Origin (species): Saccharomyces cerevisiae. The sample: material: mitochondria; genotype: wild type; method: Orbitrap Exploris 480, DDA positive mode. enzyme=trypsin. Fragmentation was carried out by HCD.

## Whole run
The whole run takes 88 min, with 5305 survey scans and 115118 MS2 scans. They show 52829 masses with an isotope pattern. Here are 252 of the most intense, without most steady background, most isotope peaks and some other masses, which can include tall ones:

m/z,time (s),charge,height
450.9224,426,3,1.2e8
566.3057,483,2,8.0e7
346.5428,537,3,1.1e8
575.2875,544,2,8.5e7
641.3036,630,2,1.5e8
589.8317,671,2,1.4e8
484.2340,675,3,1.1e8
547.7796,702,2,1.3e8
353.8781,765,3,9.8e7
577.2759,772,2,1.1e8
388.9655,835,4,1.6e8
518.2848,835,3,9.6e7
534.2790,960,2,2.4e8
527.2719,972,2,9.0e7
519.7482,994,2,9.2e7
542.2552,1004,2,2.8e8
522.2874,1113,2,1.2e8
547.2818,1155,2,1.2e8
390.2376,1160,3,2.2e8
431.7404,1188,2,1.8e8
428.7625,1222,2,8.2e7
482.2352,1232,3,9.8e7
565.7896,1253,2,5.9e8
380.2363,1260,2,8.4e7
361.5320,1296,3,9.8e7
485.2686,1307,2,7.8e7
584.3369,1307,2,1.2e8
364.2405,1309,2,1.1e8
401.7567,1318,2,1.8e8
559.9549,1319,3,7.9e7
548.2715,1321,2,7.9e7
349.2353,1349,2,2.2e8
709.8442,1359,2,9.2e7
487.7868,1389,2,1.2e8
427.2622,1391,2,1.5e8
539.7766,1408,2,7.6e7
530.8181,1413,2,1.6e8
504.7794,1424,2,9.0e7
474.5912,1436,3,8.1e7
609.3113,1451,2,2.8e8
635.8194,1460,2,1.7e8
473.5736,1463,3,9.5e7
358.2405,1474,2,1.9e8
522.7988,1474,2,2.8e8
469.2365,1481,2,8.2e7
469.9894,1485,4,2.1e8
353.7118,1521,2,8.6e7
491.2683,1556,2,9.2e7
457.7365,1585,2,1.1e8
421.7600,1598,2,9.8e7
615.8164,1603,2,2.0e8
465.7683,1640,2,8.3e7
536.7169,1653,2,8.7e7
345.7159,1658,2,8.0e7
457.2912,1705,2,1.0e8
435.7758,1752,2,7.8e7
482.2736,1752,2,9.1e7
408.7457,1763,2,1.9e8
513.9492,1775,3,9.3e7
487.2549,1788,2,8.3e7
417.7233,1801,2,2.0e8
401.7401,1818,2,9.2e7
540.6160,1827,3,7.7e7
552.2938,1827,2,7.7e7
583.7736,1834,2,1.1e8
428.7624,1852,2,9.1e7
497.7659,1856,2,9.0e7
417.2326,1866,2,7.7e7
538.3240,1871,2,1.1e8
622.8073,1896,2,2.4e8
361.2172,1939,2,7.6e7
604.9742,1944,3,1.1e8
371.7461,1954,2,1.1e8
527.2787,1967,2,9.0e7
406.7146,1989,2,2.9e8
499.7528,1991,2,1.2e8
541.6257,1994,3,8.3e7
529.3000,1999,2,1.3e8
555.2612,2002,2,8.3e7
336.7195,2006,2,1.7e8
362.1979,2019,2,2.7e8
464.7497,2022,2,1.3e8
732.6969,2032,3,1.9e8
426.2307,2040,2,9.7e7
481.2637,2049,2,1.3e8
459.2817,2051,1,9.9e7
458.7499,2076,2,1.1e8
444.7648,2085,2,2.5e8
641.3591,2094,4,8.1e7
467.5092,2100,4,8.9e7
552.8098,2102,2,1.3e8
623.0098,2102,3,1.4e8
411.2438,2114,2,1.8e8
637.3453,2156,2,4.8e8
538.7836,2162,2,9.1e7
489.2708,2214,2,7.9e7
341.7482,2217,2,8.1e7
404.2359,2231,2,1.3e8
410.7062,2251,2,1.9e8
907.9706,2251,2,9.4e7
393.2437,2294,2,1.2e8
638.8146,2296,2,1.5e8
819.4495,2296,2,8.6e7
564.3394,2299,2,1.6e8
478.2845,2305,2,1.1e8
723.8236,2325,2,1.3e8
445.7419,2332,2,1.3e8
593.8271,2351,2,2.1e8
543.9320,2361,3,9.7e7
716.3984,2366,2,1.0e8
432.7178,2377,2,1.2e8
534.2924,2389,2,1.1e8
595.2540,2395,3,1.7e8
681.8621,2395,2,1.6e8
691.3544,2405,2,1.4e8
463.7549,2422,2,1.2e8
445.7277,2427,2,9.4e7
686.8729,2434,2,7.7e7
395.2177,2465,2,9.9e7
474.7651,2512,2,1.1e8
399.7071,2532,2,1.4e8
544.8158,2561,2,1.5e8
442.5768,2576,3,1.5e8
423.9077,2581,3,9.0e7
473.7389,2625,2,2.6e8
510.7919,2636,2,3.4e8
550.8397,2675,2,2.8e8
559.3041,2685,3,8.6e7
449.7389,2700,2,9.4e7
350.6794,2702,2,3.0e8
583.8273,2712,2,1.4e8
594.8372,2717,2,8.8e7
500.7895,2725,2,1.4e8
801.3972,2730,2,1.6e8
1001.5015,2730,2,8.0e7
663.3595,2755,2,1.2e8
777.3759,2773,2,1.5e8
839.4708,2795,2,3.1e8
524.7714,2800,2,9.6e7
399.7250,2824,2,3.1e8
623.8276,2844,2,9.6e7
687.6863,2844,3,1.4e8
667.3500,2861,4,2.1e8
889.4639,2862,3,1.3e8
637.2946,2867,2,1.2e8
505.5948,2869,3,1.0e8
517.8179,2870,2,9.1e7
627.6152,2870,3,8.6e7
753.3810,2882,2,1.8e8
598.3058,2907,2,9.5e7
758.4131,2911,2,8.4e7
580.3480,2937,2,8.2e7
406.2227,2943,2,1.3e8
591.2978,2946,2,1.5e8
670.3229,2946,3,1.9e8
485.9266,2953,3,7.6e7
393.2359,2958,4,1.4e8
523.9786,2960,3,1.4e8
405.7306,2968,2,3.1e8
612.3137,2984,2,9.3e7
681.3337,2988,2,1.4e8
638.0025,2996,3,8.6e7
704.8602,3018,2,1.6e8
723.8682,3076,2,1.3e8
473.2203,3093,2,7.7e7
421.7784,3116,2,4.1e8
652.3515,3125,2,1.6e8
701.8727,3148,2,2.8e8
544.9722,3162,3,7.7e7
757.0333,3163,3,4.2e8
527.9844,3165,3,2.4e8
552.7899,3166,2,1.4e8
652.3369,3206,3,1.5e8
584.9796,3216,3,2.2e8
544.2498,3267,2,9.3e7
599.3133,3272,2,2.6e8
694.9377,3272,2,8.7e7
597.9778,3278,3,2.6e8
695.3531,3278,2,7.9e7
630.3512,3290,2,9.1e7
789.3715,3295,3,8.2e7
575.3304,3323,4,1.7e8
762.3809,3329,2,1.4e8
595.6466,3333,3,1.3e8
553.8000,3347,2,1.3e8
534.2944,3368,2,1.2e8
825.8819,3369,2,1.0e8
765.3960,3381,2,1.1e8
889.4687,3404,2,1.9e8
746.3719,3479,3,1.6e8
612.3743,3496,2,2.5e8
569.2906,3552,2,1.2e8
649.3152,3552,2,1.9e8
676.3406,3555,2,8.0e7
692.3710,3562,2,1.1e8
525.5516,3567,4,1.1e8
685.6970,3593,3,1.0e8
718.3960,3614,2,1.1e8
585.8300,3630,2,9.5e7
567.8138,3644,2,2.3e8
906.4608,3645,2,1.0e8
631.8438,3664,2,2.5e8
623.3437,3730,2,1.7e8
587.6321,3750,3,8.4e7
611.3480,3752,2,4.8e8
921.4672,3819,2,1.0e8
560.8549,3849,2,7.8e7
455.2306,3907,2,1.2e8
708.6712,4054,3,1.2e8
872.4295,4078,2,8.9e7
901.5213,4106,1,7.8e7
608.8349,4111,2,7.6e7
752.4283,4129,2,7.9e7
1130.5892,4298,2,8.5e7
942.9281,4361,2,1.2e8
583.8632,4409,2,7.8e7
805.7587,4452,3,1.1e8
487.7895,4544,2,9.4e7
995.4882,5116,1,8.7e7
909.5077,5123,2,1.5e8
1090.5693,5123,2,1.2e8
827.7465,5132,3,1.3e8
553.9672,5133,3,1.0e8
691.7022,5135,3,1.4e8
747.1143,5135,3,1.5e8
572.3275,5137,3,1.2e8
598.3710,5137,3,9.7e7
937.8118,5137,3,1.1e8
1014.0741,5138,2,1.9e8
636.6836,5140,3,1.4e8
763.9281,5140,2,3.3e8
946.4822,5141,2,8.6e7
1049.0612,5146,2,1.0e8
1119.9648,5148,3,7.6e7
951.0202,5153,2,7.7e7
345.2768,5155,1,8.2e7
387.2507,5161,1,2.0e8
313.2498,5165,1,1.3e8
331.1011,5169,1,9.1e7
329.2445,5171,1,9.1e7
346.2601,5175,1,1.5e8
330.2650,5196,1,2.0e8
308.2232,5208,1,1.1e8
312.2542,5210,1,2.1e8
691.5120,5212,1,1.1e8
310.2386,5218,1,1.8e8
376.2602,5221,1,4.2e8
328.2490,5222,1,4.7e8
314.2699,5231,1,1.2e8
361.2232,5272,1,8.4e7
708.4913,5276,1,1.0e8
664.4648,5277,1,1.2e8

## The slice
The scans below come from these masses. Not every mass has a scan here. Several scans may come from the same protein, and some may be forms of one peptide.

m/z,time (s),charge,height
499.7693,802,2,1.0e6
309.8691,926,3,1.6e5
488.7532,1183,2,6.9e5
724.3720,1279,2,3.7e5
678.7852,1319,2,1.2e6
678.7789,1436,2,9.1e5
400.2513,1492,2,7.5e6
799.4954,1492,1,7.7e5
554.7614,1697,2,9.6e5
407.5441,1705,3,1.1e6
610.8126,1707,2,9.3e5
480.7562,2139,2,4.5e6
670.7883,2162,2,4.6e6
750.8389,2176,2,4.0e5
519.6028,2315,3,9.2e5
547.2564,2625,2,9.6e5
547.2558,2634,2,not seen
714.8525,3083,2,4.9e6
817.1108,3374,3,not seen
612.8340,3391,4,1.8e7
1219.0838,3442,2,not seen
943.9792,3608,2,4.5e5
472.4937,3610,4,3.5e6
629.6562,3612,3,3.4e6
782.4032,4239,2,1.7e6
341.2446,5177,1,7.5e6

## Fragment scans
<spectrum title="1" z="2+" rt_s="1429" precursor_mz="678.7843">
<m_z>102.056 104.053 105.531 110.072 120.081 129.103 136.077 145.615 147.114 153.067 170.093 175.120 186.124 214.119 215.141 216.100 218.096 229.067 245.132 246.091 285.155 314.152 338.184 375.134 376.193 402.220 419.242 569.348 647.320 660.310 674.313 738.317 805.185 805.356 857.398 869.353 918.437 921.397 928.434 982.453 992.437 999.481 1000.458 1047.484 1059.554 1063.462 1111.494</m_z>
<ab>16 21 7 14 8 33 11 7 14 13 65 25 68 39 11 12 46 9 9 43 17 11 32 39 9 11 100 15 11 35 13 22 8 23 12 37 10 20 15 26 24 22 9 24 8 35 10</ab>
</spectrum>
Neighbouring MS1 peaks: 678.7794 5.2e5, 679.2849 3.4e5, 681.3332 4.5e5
Matched peaks: 147.114 y1; 738.317 y6; 869.353 y7; 982.453 y8; 1111.494 y9; 246.091 b2; 375.134 b3; 129.103 y1-H2O; 674.313 y6-CH4SO; 805.356 y7-CH4SO; 918.437 y8-CH4SO; 1047.484 y9-CH4SO; 229.067 b2-NH3; 218.096 a2; 102.056 immonium E; 104.053 immonium M
Top hit: NMEIMNTM[Oxidation]NDK, probability 95%
Protein: Small ribosomal subunit protein uS3m (VAR1, P02381)

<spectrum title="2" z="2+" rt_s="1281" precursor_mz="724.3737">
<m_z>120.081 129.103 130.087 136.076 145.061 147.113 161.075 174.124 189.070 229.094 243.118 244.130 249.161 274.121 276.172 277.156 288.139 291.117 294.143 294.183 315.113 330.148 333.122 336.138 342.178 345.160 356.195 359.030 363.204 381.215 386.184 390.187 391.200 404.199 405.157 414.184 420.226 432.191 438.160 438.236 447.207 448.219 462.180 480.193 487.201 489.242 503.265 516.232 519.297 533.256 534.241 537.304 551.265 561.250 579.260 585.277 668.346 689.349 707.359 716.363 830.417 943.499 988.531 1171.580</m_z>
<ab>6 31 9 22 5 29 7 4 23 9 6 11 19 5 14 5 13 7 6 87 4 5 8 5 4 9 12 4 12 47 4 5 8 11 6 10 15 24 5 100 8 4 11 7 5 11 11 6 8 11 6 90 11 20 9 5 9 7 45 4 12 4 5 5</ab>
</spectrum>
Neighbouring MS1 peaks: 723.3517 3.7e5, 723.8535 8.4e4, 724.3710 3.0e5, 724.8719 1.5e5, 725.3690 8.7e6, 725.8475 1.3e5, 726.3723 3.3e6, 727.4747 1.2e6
Matched peaks: 147.113 y1; 489.242 y4; 716.363 y6; 830.417 y7; 943.499 y8; 1171.580 y10; 277.156 b2; 391.200 b3; 129.103 y1-H2O; 130.087 y1-NH3; 244.130 y2-NH3; 249.161 a2; 363.204 a3; 136.076 immonium Y
Top hit: YINNINNINNNK, probability 95%
Protein: Small ribosomal subunit protein uS3m (VAR1, P02381)

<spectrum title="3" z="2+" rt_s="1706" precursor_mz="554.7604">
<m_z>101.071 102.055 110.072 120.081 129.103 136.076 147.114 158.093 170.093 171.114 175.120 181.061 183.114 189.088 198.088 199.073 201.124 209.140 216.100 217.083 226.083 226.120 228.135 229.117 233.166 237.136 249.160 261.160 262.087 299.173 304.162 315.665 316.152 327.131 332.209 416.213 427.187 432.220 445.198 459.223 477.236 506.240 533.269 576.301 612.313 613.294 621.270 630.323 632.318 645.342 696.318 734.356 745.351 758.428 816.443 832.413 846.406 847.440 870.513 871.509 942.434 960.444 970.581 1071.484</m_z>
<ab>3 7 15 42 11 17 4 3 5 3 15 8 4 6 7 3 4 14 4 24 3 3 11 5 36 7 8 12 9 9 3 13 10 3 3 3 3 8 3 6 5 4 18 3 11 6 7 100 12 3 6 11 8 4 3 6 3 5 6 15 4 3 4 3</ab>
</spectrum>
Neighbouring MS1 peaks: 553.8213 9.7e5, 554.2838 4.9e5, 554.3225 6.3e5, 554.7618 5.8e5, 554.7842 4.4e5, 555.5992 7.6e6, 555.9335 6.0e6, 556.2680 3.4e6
Matched peaks: 147.114 y1; 261.160 y2; 506.240 y4; 621.270 y5; 734.356 y6; 847.440 y7; 262.087 b2; 129.103 y1-H2O; 198.088 b2-CH4SO
Top hit: NM[Oxidation]LLDMNNK, probability 90%
Protein: Small ribosomal subunit protein uS3m (VAR1, P02381)

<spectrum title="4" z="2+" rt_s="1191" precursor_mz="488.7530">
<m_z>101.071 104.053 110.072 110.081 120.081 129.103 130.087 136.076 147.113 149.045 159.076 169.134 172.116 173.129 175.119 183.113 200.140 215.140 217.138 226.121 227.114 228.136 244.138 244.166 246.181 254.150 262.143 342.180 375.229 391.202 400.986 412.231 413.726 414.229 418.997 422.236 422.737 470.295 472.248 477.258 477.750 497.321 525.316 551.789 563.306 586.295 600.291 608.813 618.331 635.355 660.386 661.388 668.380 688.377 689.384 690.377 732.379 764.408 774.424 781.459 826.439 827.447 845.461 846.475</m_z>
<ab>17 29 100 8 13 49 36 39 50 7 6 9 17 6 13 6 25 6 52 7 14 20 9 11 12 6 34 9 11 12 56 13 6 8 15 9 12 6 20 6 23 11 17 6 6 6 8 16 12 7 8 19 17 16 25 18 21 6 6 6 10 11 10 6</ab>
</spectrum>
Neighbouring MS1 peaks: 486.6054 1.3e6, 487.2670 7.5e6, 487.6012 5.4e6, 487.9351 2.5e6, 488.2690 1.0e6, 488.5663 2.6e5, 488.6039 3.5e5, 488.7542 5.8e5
Matched peaks: 147.113 y1; 244.166 y2; 391.202 y3; 618.331 y5; 732.379 y6; 845.461 y7; 586.295 b5; 129.103 y1-H2O; 130.087 y1-NH3; 781.459 y7-CH4SO; 217.138 a2; 342.180 internal-LNN; 104.053 immonium M
Top hit: MLNNIM[Oxidation]PK, probability 99%
Protein: Small ribosomal subunit protein uS3m (VAR1, P02381)
Another precursor seems to contribute: SRPAIYHQFNVK [z=3] - 246.181 y2; 412.231 b4; 525.316 b5; 635.355 y5; 688.377 b6

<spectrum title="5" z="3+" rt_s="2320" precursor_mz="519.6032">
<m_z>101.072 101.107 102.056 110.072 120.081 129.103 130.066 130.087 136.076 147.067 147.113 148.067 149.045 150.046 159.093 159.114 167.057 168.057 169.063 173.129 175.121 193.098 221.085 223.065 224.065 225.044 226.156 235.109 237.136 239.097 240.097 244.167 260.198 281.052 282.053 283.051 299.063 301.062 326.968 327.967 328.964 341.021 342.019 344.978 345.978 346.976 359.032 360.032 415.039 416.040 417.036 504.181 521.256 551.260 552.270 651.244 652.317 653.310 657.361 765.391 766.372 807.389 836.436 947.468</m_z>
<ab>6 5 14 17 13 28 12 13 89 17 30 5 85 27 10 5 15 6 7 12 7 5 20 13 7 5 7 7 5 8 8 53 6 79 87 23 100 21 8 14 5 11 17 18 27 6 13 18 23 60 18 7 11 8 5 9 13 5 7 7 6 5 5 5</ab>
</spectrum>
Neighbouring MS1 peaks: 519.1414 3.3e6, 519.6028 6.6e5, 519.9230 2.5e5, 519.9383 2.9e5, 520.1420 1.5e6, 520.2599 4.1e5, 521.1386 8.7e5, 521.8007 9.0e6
Matched peaks: 147.113 y1; 652.317 y5; 765.391 y6; 129.103 y1-H2O; 130.087 y1-NH3; 101.107 a1; 136.076 immonium Y; 159.093 immonium W
Top hit: KYLWSNINNNYK, probability 90%
Protein: Small ribosomal subunit protein uS3m (VAR1, P02381)

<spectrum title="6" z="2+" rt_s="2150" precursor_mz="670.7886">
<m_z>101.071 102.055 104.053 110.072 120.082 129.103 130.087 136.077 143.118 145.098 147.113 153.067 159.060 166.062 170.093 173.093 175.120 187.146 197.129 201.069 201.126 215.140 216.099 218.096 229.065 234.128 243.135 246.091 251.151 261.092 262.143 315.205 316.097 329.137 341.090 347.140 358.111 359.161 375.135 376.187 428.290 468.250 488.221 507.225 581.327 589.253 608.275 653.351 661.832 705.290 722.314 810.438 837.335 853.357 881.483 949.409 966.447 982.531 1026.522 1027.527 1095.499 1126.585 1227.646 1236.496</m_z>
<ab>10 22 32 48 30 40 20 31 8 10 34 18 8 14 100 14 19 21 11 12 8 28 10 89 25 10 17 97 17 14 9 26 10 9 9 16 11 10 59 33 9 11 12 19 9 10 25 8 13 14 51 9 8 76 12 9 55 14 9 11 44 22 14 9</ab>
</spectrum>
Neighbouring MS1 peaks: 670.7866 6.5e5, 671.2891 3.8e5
Compared with scan 1, the neutral mass is about 15.99 Da lighter. Shared peaks include scan 1's b2, b3 and y1. Shifted by that mass: that scan's y6 to 722.314, y7 to 853.357, y8 to 966.447, y9 to 1095.499.
Matched peaks: 147.113 y1; 262.143 y2; 376.187 y3; 507.225 y4; 608.275 y5; 722.314 y6; 853.357 y7; 966.447 y8; 1095.499 y9; 246.091 b2; 375.135 b3; 488.221 b4; 129.103 y1-H2O; 130.087 y1-NH3; 359.161 y3-NH3; 705.290 y6-NH3; 949.409 y8-NH3; 229.065 b2-NH3; 358.111 b3-NH3; 218.096 a2; 347.140 a3; 215.140 internal-EI-CO; 216.099 internal-NT; 243.135 internal-EI; 261.092 internal-ME; 102.055 immonium E; 104.053 immonium M
Top hit: NMEIMNTMNDK, probability 99%
Protein: Small ribosomal subunit protein uS3m (VAR1, P02381)

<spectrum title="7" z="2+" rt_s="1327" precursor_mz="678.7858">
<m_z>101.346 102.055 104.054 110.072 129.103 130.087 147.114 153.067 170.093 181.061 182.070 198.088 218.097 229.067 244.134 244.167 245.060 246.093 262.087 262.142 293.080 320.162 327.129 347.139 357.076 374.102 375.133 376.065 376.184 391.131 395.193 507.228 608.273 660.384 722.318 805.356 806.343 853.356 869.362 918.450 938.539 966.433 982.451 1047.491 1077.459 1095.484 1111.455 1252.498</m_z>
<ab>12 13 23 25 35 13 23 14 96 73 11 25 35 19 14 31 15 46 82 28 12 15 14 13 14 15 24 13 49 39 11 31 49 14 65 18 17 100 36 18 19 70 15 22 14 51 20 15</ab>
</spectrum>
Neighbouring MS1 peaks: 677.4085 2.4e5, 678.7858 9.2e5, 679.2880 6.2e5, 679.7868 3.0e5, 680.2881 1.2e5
Relative to scan 6, this peptide measures about 15.99 Da heavier. Shared peaks include that scan's y2, y3, y4, y5, y6, y7, y8 and y9. Shifted by that mass: that scan's b2 to 262.087, b3 to 391.131.
Matched peaks: 147.114 y1; 262.142 y2; 376.184 y3; 507.228 y4; 608.273 y5; 722.318 y6; 853.356 y7; 966.433 y8; 1095.484 y9; 262.087 b2; 391.131 b3; 129.103 y1-H2O; 130.087 y1-NH3; 244.134 y2-H2O; 1077.459 y9-H2O; 198.088 b2-CH4SO; 245.060 b2-NH3; 327.129 b3-CH4SO; 374.102 b3-NH3; 218.097 internal-MN-CO; 246.093 internal-MN; 347.139 internal-MNT; 102.055 immonium E; 104.054 immonium M
Top hit: NM[Oxidation]EIMNTMNDK, probability 99%
Protein: Small ribosomal subunit protein uS3m (VAR1, P02381)

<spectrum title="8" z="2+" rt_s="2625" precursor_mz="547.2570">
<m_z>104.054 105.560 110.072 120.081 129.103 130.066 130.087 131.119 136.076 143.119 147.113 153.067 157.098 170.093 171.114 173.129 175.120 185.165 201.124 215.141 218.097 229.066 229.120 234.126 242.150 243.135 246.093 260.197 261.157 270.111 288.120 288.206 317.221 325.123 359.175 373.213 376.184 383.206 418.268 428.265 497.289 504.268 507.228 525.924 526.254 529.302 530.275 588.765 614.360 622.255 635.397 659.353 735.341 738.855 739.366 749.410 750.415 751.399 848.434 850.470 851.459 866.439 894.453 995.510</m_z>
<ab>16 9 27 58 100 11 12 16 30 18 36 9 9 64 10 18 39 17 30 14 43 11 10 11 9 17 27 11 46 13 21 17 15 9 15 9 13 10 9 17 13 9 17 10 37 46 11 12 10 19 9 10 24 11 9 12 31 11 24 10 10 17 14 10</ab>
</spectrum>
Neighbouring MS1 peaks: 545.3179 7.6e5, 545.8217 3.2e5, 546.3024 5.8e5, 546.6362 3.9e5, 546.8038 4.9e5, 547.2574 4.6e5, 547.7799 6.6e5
Matched peaks: 147.113 y1; 261.157 y2; 376.184 y3; 507.228 y4; 622.255 y5; 735.341 y6; 848.434 y7; 246.093 b2; 359.175 b3; 129.103 y1-H2O; 130.087 y1-NH3; 229.066 b2-NH3; 218.097 a2; 104.054 immonium M
Top hit: NMLLDMN[Deamidated]NK, probability 90%; else NMLLDMNN[Deamidated]K, probability 5%
Positional isomers that this scan does not fully resolve.
Protein: Small ribosomal subunit protein uS3m (VAR1, P02381)

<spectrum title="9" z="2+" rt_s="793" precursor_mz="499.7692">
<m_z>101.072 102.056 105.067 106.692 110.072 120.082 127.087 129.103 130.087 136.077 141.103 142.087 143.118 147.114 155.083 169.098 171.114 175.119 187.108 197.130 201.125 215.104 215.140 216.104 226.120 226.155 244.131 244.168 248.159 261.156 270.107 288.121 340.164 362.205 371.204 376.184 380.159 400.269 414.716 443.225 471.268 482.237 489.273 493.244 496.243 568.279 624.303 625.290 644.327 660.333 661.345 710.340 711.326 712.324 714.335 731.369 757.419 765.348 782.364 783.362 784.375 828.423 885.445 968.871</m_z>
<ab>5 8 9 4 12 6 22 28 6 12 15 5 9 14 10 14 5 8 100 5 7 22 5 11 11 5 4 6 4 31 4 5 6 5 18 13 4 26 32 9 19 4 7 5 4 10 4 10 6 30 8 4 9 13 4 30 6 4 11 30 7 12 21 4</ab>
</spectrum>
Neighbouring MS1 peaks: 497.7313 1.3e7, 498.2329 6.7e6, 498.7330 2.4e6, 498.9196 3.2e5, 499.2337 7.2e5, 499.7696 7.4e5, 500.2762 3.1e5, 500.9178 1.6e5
Matched peaks: 147.114 y1; 261.156 y2; 376.184 y3; 489.273 y4; 660.333 y6; 731.369 y7; 828.423 y8; 414.716 y8²⁺; 885.445 y9; 443.225 y9²⁺; 171.114 b2; 129.103 y1-H2O; 130.087 y1-NH3; 244.131 y2-NH3; 493.244 b6-NH3; 143.118 a2; 226.120 internal-GPA; 340.164 internal-PAGN
Top hit: IGPAGNIN[Deamidated]NK, probability 95%
Protein: Small ribosomal subunit protein uS3m (VAR1, P02381)

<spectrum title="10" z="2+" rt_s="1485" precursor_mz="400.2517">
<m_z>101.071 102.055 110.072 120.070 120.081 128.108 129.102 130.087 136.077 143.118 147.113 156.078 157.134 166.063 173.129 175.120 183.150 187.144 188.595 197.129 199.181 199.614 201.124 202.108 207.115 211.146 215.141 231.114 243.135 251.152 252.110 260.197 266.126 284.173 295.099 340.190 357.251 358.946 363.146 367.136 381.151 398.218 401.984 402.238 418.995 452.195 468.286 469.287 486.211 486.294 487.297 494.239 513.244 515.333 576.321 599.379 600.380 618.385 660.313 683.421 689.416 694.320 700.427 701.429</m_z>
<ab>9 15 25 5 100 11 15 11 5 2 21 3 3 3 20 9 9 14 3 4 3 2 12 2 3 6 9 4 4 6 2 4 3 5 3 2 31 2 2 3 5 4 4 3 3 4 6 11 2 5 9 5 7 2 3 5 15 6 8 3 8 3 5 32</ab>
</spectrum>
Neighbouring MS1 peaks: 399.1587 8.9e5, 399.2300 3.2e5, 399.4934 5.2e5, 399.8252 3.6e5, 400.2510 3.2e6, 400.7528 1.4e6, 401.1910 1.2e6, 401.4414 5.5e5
Matched peaks: 147.113 y1; 260.197 y2; 357.251 y3; 486.294 y4; 599.379 y5; 700.427 y6; 201.124 b2; 129.102 y1-H2O; 130.087 y1-NH3; 468.286 y4-H2O; 173.129 a2; 340.190 internal-IEP; 102.055 immonium E
Top hit: VTIEPIK, probability 99%
Protein: Small ribosomal subunit protein uS3m (VAR1, P02381)

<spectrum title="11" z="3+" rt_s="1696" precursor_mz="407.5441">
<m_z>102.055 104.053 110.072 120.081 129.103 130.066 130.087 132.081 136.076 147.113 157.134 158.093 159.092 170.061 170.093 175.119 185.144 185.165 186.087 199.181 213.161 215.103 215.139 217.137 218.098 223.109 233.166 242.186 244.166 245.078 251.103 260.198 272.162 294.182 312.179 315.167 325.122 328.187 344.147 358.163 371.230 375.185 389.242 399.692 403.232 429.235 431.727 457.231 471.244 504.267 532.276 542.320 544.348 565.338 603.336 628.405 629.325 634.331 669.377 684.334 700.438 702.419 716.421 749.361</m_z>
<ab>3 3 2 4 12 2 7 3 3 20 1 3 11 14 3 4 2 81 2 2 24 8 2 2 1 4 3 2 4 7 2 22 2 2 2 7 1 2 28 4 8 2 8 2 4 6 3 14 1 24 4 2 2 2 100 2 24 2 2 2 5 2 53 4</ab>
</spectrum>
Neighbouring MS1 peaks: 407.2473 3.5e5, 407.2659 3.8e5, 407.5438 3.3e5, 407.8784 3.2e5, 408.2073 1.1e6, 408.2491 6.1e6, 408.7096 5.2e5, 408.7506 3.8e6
Against scan 8, the neutral mass is about 127.11 Da heavier. The peaks in common include scan 8's y1. Shifted by that mass: scan 8's y4 to 634.331 (y5 here), y5 to 749.361 (y6 here).
Matched peaks: 147.113 y1; 634.331 y5; 749.361 y6; 375.185 y6²⁺; 431.727 y7²⁺; 129.103 y1-H2O; 130.087 y1-NH3; 218.098 a2; 104.053 immonium M
Top hit: NMLLDMNNKK, probability 90%
Protein: Small ribosomal subunit protein uS3m (VAR1, P02381)

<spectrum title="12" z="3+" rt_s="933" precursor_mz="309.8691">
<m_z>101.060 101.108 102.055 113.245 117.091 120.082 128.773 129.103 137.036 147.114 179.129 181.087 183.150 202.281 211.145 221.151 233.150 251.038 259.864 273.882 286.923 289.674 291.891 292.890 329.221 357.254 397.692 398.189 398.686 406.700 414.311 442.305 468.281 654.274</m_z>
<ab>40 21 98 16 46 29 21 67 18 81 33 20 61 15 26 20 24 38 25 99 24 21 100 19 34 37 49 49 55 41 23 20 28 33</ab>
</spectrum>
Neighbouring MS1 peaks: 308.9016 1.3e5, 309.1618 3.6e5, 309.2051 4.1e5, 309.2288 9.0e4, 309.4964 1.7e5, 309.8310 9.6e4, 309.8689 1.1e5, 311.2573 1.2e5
Compared with scan 10, this peptide measures about 128.10 Da heavier. The peaks in common include scan 10's y1 and y3. Moved by the same mass: scan 10's b2 to 329.221 (b3 here).
Matched peaks: 147.114 y1; 357.254 y3; 179.129 y3²⁺; 329.221 b3; 442.305 b4; 129.103 y1-H2O; 468.281 y4-H2O; 211.145 b2-NH3; 101.108 a1; 414.311 a4; 102.055 immonium E
Top hit: KVTIEPIK, probability 95%
Protein: Small ribosomal subunit protein uS3m (VAR1, P02381)

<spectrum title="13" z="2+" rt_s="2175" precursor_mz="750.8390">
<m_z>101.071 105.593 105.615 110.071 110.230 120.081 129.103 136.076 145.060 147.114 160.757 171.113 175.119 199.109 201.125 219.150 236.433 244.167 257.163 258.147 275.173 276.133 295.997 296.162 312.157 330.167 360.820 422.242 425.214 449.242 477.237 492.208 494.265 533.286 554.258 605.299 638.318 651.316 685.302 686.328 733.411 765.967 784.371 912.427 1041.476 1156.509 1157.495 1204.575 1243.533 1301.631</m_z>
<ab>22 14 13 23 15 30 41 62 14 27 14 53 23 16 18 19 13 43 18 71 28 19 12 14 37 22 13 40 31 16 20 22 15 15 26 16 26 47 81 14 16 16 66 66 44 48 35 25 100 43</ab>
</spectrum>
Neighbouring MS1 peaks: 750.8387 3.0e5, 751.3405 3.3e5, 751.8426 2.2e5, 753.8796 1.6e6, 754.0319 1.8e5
Matched peaks: 175.119 y1; 425.214 y3; 554.258 y4; 685.302 y5; 784.371 y6; 912.427 y7; 1041.476 y8; 1156.509 y9; 1243.533 y10; 145.060 b2; 258.147 b3; 171.113 internal-GL; 201.125 internal-LS; 101.071 immonium Q; 136.076 immonium Y
Top hit: SGLSDEQVMEYSR, probability 99%
Protein: Mitochondrial hydrolase YKR070W (YKR070W, P36151)

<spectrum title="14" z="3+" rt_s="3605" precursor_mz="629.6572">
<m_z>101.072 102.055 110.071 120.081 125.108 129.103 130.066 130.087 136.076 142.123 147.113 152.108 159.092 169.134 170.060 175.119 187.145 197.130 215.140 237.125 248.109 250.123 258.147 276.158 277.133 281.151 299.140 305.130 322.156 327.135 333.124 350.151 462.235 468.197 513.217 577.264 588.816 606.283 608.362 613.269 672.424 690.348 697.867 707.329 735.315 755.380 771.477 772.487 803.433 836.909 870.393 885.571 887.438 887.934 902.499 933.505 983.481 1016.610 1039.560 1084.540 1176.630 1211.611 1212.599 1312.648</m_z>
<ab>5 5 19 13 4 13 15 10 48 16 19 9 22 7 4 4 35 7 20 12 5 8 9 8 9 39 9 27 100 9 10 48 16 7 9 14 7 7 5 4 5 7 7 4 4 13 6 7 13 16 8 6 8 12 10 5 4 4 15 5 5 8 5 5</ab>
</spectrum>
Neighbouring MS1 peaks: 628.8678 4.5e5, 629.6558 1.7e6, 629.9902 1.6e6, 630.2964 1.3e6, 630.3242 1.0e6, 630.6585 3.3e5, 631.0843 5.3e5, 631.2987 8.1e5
Matched peaks: 147.113 y1; 276.158 y2; 462.235 y3; 577.264 y4; 690.348 y5; 803.433 y6; 902.499 y7; 1039.560 y8; 1176.630 y9; 588.816 y9²⁺; 697.867 y11²⁺; 755.380 y12²⁺; 836.909 y13²⁺; 887.438 y14²⁺; 215.140 b2; 129.103 y1-H2O; 130.087 y1-NH3; 258.147 y2-H2O; 197.130 b2-H2O; 187.145 a2; 102.055 immonium E; 110.071 immonium H; 120.081 immonium F; 136.076 immonium Y; 159.092 immonium W; 887.934 y14²⁺ 13C
Top hit: LTYDFAHHVLIDWEK, probability 99%
Protein: Mitochondrial hydrolase YKR070W (YKR070W, P36151)

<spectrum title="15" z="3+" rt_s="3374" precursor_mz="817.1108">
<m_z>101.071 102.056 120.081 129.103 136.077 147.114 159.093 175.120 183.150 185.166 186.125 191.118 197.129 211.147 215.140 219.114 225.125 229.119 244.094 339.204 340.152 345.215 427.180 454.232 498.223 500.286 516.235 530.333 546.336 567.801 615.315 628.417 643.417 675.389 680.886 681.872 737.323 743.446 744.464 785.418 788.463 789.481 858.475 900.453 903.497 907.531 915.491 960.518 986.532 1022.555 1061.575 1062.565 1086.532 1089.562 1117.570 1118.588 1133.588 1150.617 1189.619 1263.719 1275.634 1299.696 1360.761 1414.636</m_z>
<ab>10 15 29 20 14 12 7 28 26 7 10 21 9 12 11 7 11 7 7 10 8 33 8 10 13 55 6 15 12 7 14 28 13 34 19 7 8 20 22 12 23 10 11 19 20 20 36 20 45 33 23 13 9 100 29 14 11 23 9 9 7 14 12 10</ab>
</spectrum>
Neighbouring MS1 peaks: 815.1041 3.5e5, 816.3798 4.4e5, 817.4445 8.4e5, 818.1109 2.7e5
Matched peaks: 147.114 y1; 345.215 y3; 530.333 y5; 643.417 y6; 744.464 y7; 907.531 y8; 1022.555 y9; 1150.617 y10; 1263.719 y11; 1360.761 y12; 680.886 y12²⁺; 546.336 b4; 675.389 b5; 788.463 b6; 903.497 b7; 960.518 b8; 1089.562 b9; 1299.696 b11; 129.103 y1-H2O; 1133.588 y10-NH3; 1061.575 a9; 183.150 internal-PL-CO; 186.125 internal-GK; 197.129 internal-TL-H2O; 211.147 internal-PL; 215.140 internal-TL; 229.119 internal-LN[Deamidated]; 244.094 internal-QD; 339.204 internal-PLQ; 454.232 internal-PLQD; 101.071 immonium Q; 102.056 immonium E; 136.077 immonium Y
Top hit: RLYLELN[Deamidated]GEPLQDYTLGKPTK, probability 99%
Protein: Mitochondrial hydrolase YKR070W (YKR070W, P36151)

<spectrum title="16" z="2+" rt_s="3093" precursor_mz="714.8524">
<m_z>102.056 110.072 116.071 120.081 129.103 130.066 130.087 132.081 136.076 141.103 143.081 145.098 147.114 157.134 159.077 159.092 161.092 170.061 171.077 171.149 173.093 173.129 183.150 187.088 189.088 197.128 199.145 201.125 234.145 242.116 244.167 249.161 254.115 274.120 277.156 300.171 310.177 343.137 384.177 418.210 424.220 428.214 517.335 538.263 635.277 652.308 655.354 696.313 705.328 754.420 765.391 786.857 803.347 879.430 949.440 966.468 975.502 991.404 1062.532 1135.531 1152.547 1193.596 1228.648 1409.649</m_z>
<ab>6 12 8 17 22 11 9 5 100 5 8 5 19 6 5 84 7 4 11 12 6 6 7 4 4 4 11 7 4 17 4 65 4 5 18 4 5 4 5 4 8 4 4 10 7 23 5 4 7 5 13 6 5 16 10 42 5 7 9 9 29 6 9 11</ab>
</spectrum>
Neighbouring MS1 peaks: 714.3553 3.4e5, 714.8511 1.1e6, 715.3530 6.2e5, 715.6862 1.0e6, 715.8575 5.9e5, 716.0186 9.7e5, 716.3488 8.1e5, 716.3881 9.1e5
Compared with scan 5, this peptide measures about 128.10 Da lighter. Shared peaks include scan 5's y1, y5 and y6.
Matched peaks: 147.114 y1; 310.177 y2; 424.220 y3; 538.263 y4; 652.308 y5; 765.391 y6; 879.430 y7; 966.468 y8; 1152.547 y9; 277.156 b2; 129.103 y1-H2O; 130.087 y1-NH3; 635.277 y5-NH3; 949.440 y8-NH3; 1135.531 y9-NH3; 249.161 a2; 274.120 internal-WS; 300.171 internal-LW; 343.137 internal-NNN; 136.076 immonium Y; 159.092 immonium W
Top hit: YLWSNINNNYK, probability 99%
Protein: Small ribosomal subunit protein uS3m (VAR1, P02381)

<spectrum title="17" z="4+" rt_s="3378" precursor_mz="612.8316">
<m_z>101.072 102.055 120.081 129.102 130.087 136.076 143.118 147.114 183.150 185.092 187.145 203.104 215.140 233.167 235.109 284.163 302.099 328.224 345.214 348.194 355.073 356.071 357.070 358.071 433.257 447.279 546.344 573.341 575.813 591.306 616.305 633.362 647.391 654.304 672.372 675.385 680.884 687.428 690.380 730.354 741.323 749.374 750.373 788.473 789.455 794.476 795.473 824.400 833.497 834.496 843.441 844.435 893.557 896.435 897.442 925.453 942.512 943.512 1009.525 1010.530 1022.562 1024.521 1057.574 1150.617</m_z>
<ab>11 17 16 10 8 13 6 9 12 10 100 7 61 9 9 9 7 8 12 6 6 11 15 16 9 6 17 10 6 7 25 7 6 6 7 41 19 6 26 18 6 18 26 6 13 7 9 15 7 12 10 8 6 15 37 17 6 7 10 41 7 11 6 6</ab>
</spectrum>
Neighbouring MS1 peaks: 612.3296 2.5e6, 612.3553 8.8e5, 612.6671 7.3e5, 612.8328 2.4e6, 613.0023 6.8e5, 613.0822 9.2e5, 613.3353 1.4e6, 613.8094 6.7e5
Compared with scan 15, this peptide measures about 1.01 Da lighter. Recurring here: that scan's b4, b5, b6, y1, y3, y9, y10 and y12²⁺.
Matched peaks: 147.114 y1; 345.214 y3; 215.140 y6³⁺; 1022.562 y9; 1150.617 y10; 575.813 y10²⁺; 680.884 y12²⁺; 433.257 b3; 546.344 b4; 675.385 b5; 788.473 b6; 129.102 y1-H2O; 130.087 y1-NH3; 672.372 y12-NH3²⁺; 942.512 b8-NH3; 844.435 b14-NH3²⁺; 647.391 a5; 101.072 immonium Q; 102.055 immonium E; 136.076 immonium Y; 943.512 b8-NH3 13C
Top hit: RLYLELNGEPLQDYTLGKPTK, probability 90%
Protein: Mitochondrial hydrolase YKR070W (YKR070W, P36151)
Another precursor seems to contribute: TLLFSATLDDK [z=2] - 328.224 b3; 591.306 y5; 633.362 b6; 749.374 y7; 1009.525 y9

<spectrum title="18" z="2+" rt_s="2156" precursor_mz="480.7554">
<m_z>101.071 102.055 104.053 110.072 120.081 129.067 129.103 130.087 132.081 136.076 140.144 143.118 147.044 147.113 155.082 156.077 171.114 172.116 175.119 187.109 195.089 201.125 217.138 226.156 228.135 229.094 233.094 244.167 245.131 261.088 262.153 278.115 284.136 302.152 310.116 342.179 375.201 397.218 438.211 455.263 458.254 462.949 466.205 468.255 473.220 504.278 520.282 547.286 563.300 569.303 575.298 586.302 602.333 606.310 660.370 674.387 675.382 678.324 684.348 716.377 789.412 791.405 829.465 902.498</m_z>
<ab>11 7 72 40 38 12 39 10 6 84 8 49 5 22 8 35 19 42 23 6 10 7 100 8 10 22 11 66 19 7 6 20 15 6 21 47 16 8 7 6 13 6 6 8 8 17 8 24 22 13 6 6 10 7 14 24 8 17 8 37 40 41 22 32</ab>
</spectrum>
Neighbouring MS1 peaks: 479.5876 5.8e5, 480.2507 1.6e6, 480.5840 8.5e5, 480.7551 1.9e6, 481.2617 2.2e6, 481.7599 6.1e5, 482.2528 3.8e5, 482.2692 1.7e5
Relative to scan 4, the neutral mass is about 16.00 Da lighter. Recurring here: that scan's b5, y1 and y2. Moved by the same mass: that scan's y3 to 375.201, y5 to 602.333, y6 to 716.377, y7 to 829.465.
Matched peaks: 147.113 y1; 244.167 y2; 375.201 y3; 602.333 y5; 716.377 y6; 829.465 y7; 245.131 b2; 473.220 b4; 586.302 b5; 129.103 y1-H2O; 130.087 y1-NH3; 226.156 y2-H2O; 217.138 a2; 342.179 internal-LNN; 455.263 internal-LNNI; 104.053 immonium M
Top hit: MLNNIMPK, probability 99%
Protein: Small ribosomal subunit protein uS3m (VAR1, P02381)

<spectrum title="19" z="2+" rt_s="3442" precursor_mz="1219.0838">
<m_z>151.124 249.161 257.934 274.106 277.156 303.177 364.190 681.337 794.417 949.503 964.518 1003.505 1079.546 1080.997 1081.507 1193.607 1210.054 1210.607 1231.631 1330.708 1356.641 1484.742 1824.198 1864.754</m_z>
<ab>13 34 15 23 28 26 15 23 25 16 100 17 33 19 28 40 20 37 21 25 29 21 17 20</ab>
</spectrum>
Matched peaks: 303.177 y2; 681.337 y5; 794.417 y6; 964.518 y8; 1079.546 y9; 1193.607 y10; 1356.641 y11; 1484.742 y12; 277.156 b2; 364.190 b3; 249.161 a2; 1210.054 prec-NH3²⁺
Top hit: YISLNDMDKYNN[Deamidated]GILTNYQR isolated at M+1, probability 80%
Protein: Small ribosomal subunit protein uS3m (VAR1, P02381), if the peptide is right

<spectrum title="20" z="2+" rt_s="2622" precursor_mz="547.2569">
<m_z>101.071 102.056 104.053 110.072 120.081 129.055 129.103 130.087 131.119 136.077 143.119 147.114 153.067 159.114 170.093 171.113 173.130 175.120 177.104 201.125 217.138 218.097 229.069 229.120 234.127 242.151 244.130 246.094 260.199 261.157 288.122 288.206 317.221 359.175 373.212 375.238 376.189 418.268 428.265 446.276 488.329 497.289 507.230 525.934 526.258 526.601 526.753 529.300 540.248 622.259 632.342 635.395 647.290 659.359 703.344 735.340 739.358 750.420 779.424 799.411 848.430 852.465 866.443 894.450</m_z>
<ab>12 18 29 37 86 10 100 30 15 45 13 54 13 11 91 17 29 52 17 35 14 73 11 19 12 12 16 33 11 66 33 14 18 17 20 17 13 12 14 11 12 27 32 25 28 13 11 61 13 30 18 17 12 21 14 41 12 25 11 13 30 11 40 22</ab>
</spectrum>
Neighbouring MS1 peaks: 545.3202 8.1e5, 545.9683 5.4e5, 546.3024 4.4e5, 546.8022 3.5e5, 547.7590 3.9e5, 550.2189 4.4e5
Same precursor as scan 8 and at about the same time. The peaks in common include that scan's b3, y1, y2, y3, y4, y5, y6 and y7.
Matched peaks: 147.114 y1; 261.157 y2; 376.189 y3; 507.230 y4; 622.259 y5; 735.340 y6; 848.430 y7; 246.094 b2; 359.175 b3; 129.103 y1-H2O; 130.087 y1-NH3; 244.130 y2-NH3; 229.069 b2-NH3; 218.097 a2; 104.053 immonium M
Top hit: NMLLDMN[Deamidated]NK, probability 95%; else NMLLDMNN[Deamidated]K, probability 5%
Positional isomers that this scan does not fully resolve.
Protein: Small ribosomal subunit protein uS3m (VAR1, P02381)

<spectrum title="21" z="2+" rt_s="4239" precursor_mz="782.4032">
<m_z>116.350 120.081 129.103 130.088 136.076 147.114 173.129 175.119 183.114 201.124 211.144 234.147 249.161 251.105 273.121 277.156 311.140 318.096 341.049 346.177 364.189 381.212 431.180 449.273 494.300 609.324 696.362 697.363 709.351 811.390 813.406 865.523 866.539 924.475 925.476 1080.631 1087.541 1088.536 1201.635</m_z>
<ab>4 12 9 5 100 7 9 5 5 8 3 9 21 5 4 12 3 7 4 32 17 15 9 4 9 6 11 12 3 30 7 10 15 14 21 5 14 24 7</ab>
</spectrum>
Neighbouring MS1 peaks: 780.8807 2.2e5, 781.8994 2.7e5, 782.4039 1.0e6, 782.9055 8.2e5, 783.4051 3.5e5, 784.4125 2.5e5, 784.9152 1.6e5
Matched peaks: 147.114 y1; 234.147 y2; 381.212 y3; 494.300 y4; 609.324 y5; 696.362 y6; 811.390 y7; 924.475 y8; 1087.541 y9; 201.124 b2; 364.189 b3; 129.103 y1-H2O; 130.088 y1-NH3; 183.114 b2-H2O; 346.177 b3-H2O; 173.129 a2; 249.161 internal-YI-CO; 251.105 internal-SY; 277.156 internal-YI; 318.096 internal-N[Deamidated]SD; 431.180 internal-LN[Deamidated]SD; 120.081 immonium F; 136.076 immonium Y
Top hit: LSYIYLN[Deamidated]SDIFSK, probability 99%
Protein: Small ribosomal subunit protein uS3m (VAR1, P02381)

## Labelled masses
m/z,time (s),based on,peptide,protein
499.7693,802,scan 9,IGPAGNIN[Deamidated]NK,VAR1
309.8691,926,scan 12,KVTIEPIK,VAR1
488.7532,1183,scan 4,MLNNIM[Oxidation]PK,VAR1
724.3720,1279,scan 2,YINNINNINNNK,VAR1
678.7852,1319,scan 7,NM[Oxidation]EIMNTMNDK,VAR1
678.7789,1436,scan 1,NMEIMNTM[Oxidation]NDK,VAR1
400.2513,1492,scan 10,VTIEPIK,VAR1
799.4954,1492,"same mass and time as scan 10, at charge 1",VTIEPIK,VAR1
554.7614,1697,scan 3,NM[Oxidation]LLDMNNK,VAR1
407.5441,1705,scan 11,NMLLDMNNKK,VAR1
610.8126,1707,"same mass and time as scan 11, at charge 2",NMLLDMNNKK,VAR1
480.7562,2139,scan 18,MLNNIMPK,VAR1
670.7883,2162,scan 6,NMEIMNTMNDK,VAR1
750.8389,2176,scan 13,SGLSDEQVMEYSR,YKR070W
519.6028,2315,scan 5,KYLWSNINNNYK,VAR1
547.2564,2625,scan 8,NMLLDMN[Deamidated]NK (site uncertain),VAR1
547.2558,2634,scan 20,NMLLDMN[Deamidated]NK (site uncertain),VAR1
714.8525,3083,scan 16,YLWSNINNNYK,VAR1
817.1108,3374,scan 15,RLYLELN[Deamidated]GEPLQDYTLGKPTK,YKR070W
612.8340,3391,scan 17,RLYLELNGEPLQDYTLGKPTK,YKR070W
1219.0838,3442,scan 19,YISLNDMDKYNN[Deamidated]GILTNYQR isolated at M+1 (uncertain),"VAR1, if the peptide is right"
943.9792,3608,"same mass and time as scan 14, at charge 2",LTYDFAHHVLIDWEK,YKR070W
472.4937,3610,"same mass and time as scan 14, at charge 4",LTYDFAHHVLIDWEK,YKR070W
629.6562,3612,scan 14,LTYDFAHHVLIDWEK,YKR070W
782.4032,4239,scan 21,LSYIYLN[Deamidated]SDIFSK,VAR1
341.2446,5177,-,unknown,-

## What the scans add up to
- Scans 1, 2, 3, 4, 5, 6, 7, 8, 9, 10, 11, 12, 16, 18, 20 and 21: 11 peptides of Small ribosomal subunit protein uS3m (VAR1, P02381). These scans cover residues 40-49, 74-83, 103-113, 202-222, 243-250, 260-271 and 356-367 of its 398 residues. Scan 19 may belong here too.
- Scans 13, 14, 15 and 17: 3 peptides of Mitochondrial hydrolase YKR070W (YKR070W, P36151). These scans cover residues 133-145 and 229-264 of its 352 residues.